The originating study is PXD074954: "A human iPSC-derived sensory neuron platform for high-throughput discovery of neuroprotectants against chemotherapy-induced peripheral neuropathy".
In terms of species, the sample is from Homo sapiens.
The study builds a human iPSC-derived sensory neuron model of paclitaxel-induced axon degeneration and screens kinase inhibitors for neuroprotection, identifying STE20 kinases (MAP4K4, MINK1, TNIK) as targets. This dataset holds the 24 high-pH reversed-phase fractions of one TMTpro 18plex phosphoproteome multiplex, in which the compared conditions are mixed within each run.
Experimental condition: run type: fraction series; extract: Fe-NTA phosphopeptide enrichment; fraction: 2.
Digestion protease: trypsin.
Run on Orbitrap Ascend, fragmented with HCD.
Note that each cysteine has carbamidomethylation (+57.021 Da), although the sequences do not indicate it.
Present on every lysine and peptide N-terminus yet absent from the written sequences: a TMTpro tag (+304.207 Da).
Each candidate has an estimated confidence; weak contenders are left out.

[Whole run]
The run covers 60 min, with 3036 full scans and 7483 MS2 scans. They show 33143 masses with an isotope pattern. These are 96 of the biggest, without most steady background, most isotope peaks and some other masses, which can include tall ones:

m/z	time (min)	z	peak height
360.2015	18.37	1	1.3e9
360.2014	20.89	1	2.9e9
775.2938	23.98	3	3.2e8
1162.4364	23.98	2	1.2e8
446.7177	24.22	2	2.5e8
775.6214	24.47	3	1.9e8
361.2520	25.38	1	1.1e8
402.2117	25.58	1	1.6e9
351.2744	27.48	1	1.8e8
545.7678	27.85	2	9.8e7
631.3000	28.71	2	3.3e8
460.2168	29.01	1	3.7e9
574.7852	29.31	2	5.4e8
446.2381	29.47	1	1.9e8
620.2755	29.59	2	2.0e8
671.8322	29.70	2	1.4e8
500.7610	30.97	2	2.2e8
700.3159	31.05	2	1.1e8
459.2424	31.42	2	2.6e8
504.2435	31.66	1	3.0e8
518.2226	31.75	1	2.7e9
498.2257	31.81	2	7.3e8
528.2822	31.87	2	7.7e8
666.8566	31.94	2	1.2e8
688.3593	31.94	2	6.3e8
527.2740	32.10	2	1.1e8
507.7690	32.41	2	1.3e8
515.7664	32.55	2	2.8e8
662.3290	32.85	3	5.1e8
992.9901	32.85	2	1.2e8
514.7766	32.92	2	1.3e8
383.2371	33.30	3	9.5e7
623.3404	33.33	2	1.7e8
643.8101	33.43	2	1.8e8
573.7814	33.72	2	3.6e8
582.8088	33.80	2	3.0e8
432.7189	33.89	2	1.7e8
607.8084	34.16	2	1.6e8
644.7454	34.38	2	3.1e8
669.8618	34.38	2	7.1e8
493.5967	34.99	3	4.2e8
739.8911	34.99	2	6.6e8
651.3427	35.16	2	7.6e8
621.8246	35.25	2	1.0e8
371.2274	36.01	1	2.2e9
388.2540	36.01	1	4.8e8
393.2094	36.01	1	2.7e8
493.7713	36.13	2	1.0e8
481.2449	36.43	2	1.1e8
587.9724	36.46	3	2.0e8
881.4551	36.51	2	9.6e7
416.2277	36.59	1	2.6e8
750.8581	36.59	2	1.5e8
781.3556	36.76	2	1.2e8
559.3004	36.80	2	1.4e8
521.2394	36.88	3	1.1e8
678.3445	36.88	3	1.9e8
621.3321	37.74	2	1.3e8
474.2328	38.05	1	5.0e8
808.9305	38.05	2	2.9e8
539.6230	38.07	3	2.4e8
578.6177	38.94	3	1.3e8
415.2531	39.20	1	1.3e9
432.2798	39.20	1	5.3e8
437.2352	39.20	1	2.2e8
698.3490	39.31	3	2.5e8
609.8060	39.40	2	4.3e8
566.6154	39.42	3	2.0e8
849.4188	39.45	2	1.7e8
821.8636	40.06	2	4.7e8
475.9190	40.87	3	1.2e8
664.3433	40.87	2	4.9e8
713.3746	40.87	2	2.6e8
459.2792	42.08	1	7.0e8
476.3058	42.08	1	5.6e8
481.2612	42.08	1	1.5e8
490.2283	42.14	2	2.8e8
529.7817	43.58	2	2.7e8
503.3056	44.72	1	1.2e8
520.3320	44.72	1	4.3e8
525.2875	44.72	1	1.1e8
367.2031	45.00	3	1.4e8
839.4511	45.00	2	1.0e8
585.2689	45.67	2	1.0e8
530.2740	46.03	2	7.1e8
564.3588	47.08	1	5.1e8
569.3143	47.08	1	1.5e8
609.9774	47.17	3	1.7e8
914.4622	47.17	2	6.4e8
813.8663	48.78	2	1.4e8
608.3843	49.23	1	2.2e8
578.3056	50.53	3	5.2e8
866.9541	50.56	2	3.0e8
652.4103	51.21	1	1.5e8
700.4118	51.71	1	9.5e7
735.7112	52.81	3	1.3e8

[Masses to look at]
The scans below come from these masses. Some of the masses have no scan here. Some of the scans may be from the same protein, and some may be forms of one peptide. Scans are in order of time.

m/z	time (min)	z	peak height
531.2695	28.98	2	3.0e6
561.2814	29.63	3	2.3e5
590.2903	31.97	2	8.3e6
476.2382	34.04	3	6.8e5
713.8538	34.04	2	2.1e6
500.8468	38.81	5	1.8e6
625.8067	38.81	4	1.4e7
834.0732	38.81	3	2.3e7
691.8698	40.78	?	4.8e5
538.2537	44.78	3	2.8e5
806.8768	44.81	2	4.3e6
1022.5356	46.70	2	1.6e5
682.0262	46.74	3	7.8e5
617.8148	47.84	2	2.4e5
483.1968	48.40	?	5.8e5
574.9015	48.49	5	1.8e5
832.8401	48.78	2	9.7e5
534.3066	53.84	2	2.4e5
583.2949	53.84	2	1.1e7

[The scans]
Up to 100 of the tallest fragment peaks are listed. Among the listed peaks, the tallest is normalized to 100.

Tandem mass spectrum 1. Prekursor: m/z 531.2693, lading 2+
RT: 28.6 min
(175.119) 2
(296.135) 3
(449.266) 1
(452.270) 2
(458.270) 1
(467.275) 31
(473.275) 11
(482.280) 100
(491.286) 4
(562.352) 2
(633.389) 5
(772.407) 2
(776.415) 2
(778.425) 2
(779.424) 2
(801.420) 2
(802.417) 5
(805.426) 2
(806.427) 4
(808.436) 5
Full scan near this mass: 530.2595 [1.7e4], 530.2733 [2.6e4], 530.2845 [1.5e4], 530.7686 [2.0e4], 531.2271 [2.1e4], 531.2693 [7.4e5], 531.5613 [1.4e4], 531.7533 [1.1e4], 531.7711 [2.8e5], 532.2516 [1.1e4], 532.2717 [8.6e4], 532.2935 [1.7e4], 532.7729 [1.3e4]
Matches:
1. GSIASS[+79.9663]R - 45%
2. GSLASS[+79.9663]R - 5%
These differ only by I and L, which have the same mass.
Source protein: Disintegrin and metalloproteinase domain-containing protein 22 (ADAM22, Q9P0K1) (or a close relative), if the peptide is right
Peak annotations (first sequence):
y1: 175.119
b2: 449.266
b3: 562.352
b4: 633.389
precursor-H3PO4++: 482.280

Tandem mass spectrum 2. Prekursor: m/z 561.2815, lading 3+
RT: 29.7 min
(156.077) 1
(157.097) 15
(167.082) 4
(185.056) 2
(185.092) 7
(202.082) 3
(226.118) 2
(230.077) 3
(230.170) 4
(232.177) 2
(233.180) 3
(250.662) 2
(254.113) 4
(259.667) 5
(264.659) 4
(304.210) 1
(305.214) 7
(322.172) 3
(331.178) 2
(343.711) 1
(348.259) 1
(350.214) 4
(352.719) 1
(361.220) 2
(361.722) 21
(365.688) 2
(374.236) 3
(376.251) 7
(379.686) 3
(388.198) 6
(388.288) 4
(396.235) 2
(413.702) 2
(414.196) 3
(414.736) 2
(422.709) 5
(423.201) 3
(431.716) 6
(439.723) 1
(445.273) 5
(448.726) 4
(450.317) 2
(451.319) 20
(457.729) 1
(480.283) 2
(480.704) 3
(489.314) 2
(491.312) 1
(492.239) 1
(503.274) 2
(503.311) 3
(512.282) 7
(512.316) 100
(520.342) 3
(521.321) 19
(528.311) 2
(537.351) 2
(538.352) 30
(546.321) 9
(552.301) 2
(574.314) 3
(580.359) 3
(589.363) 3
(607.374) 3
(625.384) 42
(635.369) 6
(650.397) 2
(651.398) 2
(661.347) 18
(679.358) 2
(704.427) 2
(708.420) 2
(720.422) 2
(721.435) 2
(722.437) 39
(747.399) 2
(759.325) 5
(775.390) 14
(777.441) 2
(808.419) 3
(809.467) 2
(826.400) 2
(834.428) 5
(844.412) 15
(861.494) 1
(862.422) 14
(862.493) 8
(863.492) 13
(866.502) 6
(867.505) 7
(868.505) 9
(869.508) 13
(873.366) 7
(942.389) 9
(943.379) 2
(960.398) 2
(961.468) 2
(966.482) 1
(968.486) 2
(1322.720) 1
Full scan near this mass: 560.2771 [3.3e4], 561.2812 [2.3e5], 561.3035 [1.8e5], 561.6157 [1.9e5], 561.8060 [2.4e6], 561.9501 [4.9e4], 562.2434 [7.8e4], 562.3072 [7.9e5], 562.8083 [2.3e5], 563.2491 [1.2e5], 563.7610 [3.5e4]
Matches:
1. AS[+79.9663]TDNSPSSK - 80%
2. AST[+79.9663]DNSPSSK - 15%
The site of the modification is ambiguous.
Source protein: Neuromodulin (GAP43, P17677)
Peak annotations (first sequence):
y1: 451.319
y2: 538.352
y3: 625.384
y4: 722.437
y4++: 361.722
y5: 809.467
b1: 376.251
b4: 759.325
b5: 873.366
b6: 960.398
y2-H2O: 520.342
y2-NH3: 521.321
y3-H2O: 607.374
y4-H2O: 704.427
y4-H2O++: 352.719
y5-H2O++: 396.235
b2-H3PO4: 445.273
b3-H3PO4: 546.321
b4-H3PO4: 661.347
b5-H3PO4: 775.390
b6-H3PO4: 862.422
b6-H2O: 942.389
b6-NH3: 943.379
a1: 348.259
SP-CO internal: 157.097
SP-H2O internal: 167.082
SP internal: 185.092
NS internal: 202.082
DN internal: 230.077
whole tag: 305.214

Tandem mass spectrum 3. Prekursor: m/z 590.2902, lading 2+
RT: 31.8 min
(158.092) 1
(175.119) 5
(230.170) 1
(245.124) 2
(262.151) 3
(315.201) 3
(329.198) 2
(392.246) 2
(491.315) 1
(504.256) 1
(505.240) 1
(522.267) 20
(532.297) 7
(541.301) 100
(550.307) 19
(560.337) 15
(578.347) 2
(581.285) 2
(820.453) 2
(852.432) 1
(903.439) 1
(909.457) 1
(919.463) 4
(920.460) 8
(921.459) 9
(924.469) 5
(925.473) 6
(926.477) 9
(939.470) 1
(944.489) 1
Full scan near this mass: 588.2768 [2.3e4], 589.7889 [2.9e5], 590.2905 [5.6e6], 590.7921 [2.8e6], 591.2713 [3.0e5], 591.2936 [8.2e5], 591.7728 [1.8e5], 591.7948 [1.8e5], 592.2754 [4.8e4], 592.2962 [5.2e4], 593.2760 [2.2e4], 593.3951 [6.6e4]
Matches:
1. SVS[+79.9663]PYSR - 99%
Source protein: Cyclin-dependent kinase 12 (CDK12, Q9NYV4)
Peak annotations:
y1: 175.119
y2: 262.151
y4: 522.267
b1: 392.246
b2: 491.315
y1-NH3: 158.092
y2-NH3: 245.124
y4-H2O: 504.256
y4-NH3: 505.240
b3-H3PO4: 560.337
b5-H3PO4: 820.453
precursor-H3PO4++: 541.301
precursor-H2O++: 581.285

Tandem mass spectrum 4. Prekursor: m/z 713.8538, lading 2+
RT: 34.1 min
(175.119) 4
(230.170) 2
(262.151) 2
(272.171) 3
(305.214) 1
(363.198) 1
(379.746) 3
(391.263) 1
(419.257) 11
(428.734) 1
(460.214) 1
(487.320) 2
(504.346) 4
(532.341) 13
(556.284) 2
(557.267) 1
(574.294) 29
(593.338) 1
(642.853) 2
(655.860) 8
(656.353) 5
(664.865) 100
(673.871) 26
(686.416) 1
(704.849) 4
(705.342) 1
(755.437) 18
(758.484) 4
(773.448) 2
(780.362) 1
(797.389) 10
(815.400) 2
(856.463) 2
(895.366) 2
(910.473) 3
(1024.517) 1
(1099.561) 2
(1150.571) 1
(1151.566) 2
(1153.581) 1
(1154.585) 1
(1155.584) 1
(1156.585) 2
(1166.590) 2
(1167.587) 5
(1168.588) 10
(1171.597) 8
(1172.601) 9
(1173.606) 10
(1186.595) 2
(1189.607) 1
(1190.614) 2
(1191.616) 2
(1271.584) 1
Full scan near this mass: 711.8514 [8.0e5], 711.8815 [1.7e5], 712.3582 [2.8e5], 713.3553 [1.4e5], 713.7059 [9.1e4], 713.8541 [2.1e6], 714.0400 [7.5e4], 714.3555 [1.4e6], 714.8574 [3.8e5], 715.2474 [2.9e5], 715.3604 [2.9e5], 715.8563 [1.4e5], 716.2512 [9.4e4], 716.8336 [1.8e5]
Matches:
1. NLPGS[+79.9663]PNTSR - 99%
Source protein: 1-phosphatidylinositol 4,5-bisphosphate phosphodiesterase eta-1 (PLCH1, Q4KWH8)
Peak annotations:
y1: 175.119
y2: 262.151
y3: 363.198
y5: 574.294
y8: 895.366
b1: 419.257
b2: 532.341
b4: 686.416
y4-NH3: 460.214
y5-H2O: 556.284
y5-NH3: 557.267
y8-H3PO4: 797.389
y9-H3PO4: 910.473
b5-H3PO4: 755.437
a1: 391.263
a2: 504.346
precursor-H3PO4++: 664.865
precursor-H2O++: 704.849
precursor-NH3++: 705.342
whole tag: 305.214

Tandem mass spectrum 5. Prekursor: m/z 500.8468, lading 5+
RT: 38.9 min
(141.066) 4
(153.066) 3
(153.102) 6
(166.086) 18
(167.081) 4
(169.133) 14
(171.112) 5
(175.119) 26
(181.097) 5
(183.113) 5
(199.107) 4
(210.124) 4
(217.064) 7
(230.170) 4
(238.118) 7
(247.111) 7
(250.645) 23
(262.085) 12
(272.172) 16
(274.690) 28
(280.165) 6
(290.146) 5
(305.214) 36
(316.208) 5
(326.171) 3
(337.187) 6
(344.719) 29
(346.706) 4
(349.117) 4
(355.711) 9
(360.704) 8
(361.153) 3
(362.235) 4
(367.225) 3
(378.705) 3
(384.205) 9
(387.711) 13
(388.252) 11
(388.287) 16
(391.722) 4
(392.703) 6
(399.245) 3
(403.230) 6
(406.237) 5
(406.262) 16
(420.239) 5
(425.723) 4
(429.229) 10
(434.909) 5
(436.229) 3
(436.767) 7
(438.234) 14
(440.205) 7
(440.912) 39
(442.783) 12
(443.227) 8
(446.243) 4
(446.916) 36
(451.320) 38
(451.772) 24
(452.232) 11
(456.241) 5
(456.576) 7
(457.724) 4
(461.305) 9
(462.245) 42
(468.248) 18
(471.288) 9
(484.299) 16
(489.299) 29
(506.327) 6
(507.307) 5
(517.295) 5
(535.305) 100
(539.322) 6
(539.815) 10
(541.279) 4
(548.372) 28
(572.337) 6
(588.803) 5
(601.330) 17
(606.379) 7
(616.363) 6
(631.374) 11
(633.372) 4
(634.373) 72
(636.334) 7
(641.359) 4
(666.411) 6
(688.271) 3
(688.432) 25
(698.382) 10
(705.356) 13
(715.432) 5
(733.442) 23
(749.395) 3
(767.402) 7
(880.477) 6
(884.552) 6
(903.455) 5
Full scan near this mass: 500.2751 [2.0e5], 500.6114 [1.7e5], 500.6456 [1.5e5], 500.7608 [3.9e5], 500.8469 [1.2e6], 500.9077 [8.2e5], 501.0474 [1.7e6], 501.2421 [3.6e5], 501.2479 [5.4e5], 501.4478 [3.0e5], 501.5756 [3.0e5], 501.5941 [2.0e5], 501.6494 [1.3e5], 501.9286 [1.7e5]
Matches:
1. TEVVM[+15.9949]NSQQT[+79.9663]PVGT[+79.9663]PK - 95%
Source protein: Paralemmin-1 (PALM, O75781)
Peak annotations:
y1: 451.320
y2: 548.372
y2++: 274.690
b1: 406.262
b2: 535.305
b3: 634.373
b4: 733.442
b5: 880.477
y3-H3PO4++: 316.208
y4-H3PO4: 688.432
y4-H3PO4++: 344.719
y6-H3PO4: 884.552
y6-H3PO4++: 442.783
b2-H2O: 517.295
b3-H2O: 616.363
b4-H2O: 715.432
a2: 507.307
a3: 606.379
M[+15.9949]NS internal: 349.117
VM[+15.9949]N internal: 361.153
whole tag: 305.214

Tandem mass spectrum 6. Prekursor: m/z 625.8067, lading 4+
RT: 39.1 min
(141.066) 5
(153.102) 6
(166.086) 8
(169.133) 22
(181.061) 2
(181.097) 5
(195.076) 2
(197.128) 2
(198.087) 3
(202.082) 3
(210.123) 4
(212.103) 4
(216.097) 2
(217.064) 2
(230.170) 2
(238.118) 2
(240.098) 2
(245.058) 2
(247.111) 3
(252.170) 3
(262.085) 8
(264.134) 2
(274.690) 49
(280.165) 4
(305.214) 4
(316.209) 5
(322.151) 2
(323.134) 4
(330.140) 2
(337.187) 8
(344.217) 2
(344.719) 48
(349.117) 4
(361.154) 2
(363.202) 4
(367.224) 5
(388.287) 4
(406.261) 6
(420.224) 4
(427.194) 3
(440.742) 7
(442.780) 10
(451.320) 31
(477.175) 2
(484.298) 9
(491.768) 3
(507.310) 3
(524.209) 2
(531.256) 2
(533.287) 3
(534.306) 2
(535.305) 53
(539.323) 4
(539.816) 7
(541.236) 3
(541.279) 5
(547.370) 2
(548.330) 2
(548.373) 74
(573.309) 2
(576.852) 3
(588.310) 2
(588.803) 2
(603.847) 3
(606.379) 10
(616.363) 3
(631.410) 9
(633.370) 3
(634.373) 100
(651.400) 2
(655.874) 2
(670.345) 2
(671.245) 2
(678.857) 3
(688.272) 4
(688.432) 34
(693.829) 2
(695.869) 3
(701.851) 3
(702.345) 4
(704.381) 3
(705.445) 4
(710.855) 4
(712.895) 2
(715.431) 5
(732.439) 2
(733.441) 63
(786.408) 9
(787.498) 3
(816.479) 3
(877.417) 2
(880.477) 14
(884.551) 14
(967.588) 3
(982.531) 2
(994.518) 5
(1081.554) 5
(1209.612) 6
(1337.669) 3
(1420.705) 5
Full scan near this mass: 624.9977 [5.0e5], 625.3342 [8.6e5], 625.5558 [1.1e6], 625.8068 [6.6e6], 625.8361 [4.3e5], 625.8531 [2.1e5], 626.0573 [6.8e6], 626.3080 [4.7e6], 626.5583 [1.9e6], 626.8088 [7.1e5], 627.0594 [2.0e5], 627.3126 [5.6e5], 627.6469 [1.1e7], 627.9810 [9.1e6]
Same neutral mass as scan 5, in a different charge state and at about the same time. Recurring here: that scan's b1, b2, b3, b4, b5, y1, y2 and y2++.
Matches:
1. TEVVM[+15.9949]NSQQT[+79.9663]PVGT[+79.9663]PK - 99%
Source protein: Paralemmin-1 (PALM, O75781)
Peak annotations:
y1: 451.320
y2: 548.373
y2++: 274.690
y4: 786.408
y6: 982.531
y6++: 491.768
b1: 406.261
b2: 535.305
b3: 634.373
b4: 733.441
b5: 880.477
b6: 994.518
b7: 1081.554
b8: 1209.612
b9: 1337.669
y3-H3PO4: 631.410
y3-H3PO4++: 316.209
y4-H3PO4: 688.432
y4-H3PO4++: 344.719
y5-H3PO4: 787.498
y6-H3PO4: 884.551
y6-H3PO4++: 442.780
y7-H3PO4++: 533.287
b3-H2O: 616.363
b4-H2O: 715.431
b5-CH4SO: 816.479
b10-H3PO4: 1420.705
a2: 507.310
a3: 606.379
a4: 705.445
PV-CO internal: 169.133
PV internal: 197.128
SQ-H2O internal: 198.087
NS internal: 202.082
SQ internal: 216.097
VM[+15.9949] internal: 247.111
M[+15.9949]N internal: 262.085
NSQ internal: 330.140
M[+15.9949]NS internal: 349.117
VM[+15.9949]N internal: 361.154
M[+15.9949]NSQ internal: 477.175
whole tag: 305.214

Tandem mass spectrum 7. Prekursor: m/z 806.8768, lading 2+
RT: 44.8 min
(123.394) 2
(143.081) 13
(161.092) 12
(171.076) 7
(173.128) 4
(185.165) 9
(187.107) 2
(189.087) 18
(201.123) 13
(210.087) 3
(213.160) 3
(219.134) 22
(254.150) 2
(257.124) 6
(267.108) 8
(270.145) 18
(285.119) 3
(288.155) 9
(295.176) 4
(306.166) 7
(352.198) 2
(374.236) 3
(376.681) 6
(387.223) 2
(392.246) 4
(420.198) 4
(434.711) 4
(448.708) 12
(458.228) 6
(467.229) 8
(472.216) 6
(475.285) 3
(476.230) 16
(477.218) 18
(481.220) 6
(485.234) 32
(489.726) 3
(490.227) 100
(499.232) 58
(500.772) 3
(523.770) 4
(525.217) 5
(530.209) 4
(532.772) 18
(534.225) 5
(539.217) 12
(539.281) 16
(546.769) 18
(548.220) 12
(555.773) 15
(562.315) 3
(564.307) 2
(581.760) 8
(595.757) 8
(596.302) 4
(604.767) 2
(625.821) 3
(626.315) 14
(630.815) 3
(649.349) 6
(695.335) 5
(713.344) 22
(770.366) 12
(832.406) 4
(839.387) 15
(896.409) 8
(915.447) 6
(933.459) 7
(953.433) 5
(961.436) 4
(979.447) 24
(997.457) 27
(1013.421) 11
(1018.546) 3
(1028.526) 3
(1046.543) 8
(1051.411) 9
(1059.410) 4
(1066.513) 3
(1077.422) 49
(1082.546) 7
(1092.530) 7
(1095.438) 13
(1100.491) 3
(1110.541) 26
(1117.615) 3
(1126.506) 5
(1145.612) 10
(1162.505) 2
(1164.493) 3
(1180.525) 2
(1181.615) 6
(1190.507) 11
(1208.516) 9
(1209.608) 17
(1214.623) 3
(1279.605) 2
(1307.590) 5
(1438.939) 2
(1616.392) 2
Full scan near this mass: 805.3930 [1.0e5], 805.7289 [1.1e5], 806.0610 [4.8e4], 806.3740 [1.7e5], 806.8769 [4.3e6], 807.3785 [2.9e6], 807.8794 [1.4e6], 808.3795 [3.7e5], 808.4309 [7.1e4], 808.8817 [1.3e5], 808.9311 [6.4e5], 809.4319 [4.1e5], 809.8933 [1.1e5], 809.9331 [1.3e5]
Matches:
1. SM[+15.9949]SSGS[+79.9663]GTLVSTV - 98%
Source protein: Isoform 4 of BAR/IMD domain-containing adapter protein 2 (BAIAP2, Q9UQB8-4) (or a close relative)
Peak annotations:
y2: 219.134
y3: 306.166
b1: 392.246
b2: 539.281
b3: 626.315
b4: 713.344
b5: 770.366
b8: 1095.438
b9: 1208.516
b10: 1307.590
y2-H2O: 201.123
y3-H2O: 288.155
y4-H2O: 387.223
b2-CH4SO: 475.285
b3-CH4SO: 562.315
b4-CH4SO: 649.349
b4-H2O: 695.335
b6-H3PO4: 839.387
b7-H3PO4: 896.409
b8-H3PO4: 997.457
b8-H2O: 1077.422
b9-H3PO4: 1110.541
b9-H2O: 1190.507
b10-H3PO4: 1209.608
a9: 1180.525

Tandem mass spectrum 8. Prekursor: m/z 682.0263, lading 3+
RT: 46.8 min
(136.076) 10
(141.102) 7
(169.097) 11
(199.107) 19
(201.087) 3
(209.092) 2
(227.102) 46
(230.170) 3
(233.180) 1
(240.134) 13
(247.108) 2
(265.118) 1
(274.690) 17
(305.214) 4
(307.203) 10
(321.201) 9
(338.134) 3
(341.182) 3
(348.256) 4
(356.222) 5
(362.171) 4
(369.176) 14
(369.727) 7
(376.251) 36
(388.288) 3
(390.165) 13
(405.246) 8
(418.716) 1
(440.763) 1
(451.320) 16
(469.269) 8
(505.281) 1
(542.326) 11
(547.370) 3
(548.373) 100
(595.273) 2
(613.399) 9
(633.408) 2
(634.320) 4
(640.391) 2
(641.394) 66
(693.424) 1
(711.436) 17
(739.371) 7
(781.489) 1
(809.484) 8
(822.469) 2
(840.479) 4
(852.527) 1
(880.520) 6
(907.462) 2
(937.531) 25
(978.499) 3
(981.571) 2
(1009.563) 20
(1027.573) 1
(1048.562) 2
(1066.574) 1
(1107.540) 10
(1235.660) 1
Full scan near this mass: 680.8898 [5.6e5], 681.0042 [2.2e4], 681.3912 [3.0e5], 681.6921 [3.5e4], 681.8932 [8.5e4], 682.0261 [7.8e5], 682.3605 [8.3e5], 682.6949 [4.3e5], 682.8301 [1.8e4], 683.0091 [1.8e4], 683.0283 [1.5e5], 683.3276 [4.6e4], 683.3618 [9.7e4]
Matches:
1. APS[+79.9663]VPAAEPEYPK - 99%
Source protein: Adenylate kinase 2, mitochondrial (AK2, P54819)
Peak annotations:
y1: 451.320
y2: 548.373
y2++: 274.690
y3: 711.436
y3++: 356.222
y4: 840.479
y5: 937.531
y5++: 469.269
y6: 1066.574
b1: 376.251
b4: 739.371
b6: 907.462
b7: 978.499
b8: 1107.540
y3-H2O: 693.424
y4-H2O: 822.469
y6-H2O: 1048.562
b3-H3PO4: 542.326
b4-H3PO4: 641.394
b6-H3PO4: 809.484
b7-H3PO4: 880.520
b8-H3PO4: 1009.563
b10-H3PO4: 1235.660
a1: 348.256
PA-CO internal: 141.102
PA internal: 169.097
EP-CO internal: 199.107
AE internal: 201.087
EP-H2O internal: 209.092
EP internal: 227.102
PAA internal: 240.134
PAAE internal: 369.176
PEY internal: 390.165
PAAEPE internal: 595.273
Imm-Y: 136.076
whole tag: 305.214

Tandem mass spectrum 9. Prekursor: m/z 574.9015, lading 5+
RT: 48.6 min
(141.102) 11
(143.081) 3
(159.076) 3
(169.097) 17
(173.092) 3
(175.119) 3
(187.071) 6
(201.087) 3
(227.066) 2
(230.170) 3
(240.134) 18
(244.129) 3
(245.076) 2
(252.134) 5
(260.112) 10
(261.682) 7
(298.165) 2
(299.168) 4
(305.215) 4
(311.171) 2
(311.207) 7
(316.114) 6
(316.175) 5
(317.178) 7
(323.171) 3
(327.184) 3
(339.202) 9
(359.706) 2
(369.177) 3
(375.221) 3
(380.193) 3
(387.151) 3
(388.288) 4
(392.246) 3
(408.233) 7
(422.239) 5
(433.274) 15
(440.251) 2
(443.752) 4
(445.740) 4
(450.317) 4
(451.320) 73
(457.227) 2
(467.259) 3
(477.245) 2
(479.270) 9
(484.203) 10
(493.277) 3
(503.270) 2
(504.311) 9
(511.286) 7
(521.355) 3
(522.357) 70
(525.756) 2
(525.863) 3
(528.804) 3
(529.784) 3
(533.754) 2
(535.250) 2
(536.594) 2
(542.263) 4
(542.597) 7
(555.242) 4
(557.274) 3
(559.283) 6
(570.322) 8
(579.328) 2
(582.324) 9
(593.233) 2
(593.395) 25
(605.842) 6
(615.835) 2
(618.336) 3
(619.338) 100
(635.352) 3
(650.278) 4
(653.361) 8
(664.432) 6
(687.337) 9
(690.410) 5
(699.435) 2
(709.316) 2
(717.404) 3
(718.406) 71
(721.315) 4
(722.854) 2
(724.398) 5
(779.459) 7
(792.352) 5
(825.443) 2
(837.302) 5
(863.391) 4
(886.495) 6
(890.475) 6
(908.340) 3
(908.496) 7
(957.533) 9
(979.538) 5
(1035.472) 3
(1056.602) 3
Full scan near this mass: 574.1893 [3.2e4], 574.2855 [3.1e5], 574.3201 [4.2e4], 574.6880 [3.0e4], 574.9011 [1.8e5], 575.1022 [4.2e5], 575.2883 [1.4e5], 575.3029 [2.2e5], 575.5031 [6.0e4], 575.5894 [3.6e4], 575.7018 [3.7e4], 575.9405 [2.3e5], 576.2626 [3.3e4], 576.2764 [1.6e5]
Matches:
1. QADVPAAVTAAAATT[+79.9663]PAAEDAAAK - 65%
2. QADVPAAVT[+79.9663]AAAATTPAAEDAAAK - 30%
The site of the modification is ambiguous.
Source protein: Neuromodulin (GAP43, P17677)
Peak annotations (first sequence):
y1: 451.320
y2: 522.357
y2++: 261.682
y3: 593.395
y4: 664.432
y5: 779.459
y6: 908.496
y7: 979.538
b1: 433.274
b2: 504.311
b3: 619.338
b4: 718.406
b6: 886.495
b7: 957.533
b8: 1056.602
y10-H3PO4++: 615.835
a4: 690.410
PA-CO internal: 141.102
AA internal: 143.081
AD-CO internal: 159.076
PA internal: 169.097
TA internal: 173.092
AD internal: 187.071
AE internal: 201.087
ED-H2O internal: 227.066
PAA internal: 240.134
TAA internal: 244.129
ED internal: 245.076
AED internal: 316.114
VPAA internal: 339.202
PAAE internal: 369.177
AAED internal: 387.151
PAAVT internal: 440.251
PAAED internal: 484.203
PAAVTA internal: 511.286
PAAEDA internal: 555.242
whole tag: 305.215

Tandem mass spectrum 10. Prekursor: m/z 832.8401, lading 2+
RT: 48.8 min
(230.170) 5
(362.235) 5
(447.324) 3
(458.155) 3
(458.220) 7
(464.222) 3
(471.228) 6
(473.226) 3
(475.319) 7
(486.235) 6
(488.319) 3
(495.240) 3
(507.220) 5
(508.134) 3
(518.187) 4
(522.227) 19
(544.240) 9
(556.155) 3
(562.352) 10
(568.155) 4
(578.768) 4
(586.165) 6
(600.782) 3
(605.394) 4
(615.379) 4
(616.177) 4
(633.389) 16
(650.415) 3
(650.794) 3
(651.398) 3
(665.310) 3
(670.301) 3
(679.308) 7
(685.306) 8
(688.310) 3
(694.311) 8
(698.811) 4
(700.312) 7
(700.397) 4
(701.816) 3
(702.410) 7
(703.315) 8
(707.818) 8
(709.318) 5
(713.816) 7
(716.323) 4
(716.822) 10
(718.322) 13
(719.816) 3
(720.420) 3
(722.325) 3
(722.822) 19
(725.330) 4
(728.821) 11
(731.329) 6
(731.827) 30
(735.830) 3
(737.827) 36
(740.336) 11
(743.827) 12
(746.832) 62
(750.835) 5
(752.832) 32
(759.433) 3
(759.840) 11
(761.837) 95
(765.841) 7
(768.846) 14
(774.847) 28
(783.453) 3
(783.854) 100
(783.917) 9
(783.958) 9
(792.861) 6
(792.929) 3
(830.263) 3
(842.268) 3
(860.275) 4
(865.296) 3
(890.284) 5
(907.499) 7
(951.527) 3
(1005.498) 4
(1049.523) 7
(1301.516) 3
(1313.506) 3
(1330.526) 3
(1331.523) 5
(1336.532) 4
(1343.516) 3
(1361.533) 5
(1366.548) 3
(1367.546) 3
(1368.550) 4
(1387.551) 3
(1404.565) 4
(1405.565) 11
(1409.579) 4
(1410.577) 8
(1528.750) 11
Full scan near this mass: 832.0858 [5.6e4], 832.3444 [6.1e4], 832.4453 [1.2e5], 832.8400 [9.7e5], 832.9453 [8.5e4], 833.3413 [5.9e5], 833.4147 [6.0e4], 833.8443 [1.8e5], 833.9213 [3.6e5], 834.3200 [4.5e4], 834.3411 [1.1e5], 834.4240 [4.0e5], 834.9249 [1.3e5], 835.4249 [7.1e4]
Matches: none found

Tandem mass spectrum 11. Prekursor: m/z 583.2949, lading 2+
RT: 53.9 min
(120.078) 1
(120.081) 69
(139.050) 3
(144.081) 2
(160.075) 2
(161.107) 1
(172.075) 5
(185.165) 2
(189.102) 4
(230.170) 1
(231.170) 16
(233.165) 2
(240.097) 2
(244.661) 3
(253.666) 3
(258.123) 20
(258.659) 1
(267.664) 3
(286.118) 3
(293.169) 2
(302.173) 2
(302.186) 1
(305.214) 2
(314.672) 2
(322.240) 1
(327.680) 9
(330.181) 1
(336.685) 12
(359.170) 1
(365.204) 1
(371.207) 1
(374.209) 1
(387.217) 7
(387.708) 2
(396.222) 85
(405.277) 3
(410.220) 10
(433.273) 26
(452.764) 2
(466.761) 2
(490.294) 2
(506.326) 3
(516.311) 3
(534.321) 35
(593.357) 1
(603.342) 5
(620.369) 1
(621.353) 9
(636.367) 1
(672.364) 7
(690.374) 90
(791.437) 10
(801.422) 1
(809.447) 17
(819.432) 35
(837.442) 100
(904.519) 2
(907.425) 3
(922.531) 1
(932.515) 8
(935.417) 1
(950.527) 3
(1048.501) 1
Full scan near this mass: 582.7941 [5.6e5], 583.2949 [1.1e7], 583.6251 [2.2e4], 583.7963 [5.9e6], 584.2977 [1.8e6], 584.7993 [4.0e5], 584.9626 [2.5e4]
Matches:
1. QTSS[+79.9663]FLV - 95%
2. QTS[+79.9663]SFLV - 5%
The site of the modification is ambiguous.
Source protein: Junctional adhesion molecule A (F11R, Q9Y624)
Peak annotations (first sequence):
y2: 231.170
b1: 433.273
b2: 534.321
b3: 621.353
b5: 935.417
b6: 1048.501
b2-H2O: 516.311
b3-H2O: 603.342
b4-H3PO4: 690.374
b5-H3PO4: 837.442
b6-H3PO4: 950.527
a1: 405.277
a2: 506.326
a3: 593.357
a5: 907.425
Imm-F: 120.081
whole tag: 305.214

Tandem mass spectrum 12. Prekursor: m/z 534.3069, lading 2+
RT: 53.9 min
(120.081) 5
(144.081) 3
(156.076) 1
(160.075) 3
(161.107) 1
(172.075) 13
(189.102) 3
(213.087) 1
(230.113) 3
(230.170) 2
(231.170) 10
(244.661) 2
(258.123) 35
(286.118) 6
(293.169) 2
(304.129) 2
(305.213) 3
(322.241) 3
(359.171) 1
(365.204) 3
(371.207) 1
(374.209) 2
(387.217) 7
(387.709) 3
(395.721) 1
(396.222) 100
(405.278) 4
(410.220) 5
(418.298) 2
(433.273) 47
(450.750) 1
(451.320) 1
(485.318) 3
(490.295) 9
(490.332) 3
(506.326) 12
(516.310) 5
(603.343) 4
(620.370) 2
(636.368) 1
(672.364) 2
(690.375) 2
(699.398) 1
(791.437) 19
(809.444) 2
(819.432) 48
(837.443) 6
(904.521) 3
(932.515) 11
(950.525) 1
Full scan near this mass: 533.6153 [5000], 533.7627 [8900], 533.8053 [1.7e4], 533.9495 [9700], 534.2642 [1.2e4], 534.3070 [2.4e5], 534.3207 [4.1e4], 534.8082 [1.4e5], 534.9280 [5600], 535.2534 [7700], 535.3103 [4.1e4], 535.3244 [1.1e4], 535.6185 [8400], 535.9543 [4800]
Matches:
1. QT[-18.0106]SSFLV - 40%
2. QTS[-18.0106]SFLV - 25%
3. QTSS[-18.0106]FLV - 25%
The site of the modification is ambiguous.
Source protein: Junctional adhesion molecule A (F11R, Q9Y624)
Peak annotations (first sequence):
y2: 231.170
b1: 433.273
b2: 516.310
b3: 603.343
b4: 690.375
b5: 837.443
b6: 950.525
b4-H2O: 672.364
b5-H2O: 819.432
b6-H2O: 932.515
a1: 405.278
a5: 809.444
Imm-F: 120.081
whole tag: 305.213

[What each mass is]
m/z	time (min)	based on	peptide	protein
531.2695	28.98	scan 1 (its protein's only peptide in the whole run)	GSIASS[+79.9663]R (only a guess)	ADAM22 (or a close relative), if the peptide is right (rests on one peptide)
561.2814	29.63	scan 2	AS[+79.9663]TDNSPSSK (site uncertain)	GAP43
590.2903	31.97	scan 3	SVS[+79.9663]PYSR	CDK12
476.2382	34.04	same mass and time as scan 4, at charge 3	NLPGS[+79.9663]PNTSR	PLCH1
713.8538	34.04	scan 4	NLPGS[+79.9663]PNTSR	PLCH1
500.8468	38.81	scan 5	TEVVM[+15.9949]NSQQT[+79.9663]PVGT[+79.9663]PK	PALM
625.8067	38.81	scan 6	TEVVM[+15.9949]NSQQT[+79.9663]PVGT[+79.9663]PK	PALM
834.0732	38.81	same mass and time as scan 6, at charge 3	TEVVM[+15.9949]NSQQT[+79.9663]PVGT[+79.9663]PK	PALM
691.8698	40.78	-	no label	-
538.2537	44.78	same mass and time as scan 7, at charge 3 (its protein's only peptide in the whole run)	SM[+15.9949]SSGS[+79.9663]GTLVSTV	BAIAP2 (or a close relative) (rests on one peptide)
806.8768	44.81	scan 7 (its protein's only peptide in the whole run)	SM[+15.9949]SSGS[+79.9663]GTLVSTV	BAIAP2 (or a close relative) (rests on one peptide)
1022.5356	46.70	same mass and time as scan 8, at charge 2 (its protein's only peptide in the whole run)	APS[+79.9663]VPAAEPEYPK	AK2 (rests on one peptide)
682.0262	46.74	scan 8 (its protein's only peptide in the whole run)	APS[+79.9663]VPAAEPEYPK	AK2 (rests on one peptide)
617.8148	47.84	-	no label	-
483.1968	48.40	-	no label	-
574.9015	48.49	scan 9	QADVPAAVTAAAATT[+79.9663]PAAEDAAAK (site uncertain)	GAP43
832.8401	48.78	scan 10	no label	-
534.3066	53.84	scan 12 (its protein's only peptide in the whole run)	QT[-18.0106]SSFLV (site uncertain)	F11R (rests on one peptide)
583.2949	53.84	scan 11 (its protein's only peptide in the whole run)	QTSS[+79.9663]FLV (site uncertain)	F11R (rests on one peptide)

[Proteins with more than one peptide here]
- Scans 2 and 9: 2 peptides of Neuromodulin (GAP43, P17677). These scans cover residues 146-155 and 167-190 of its 238 residues.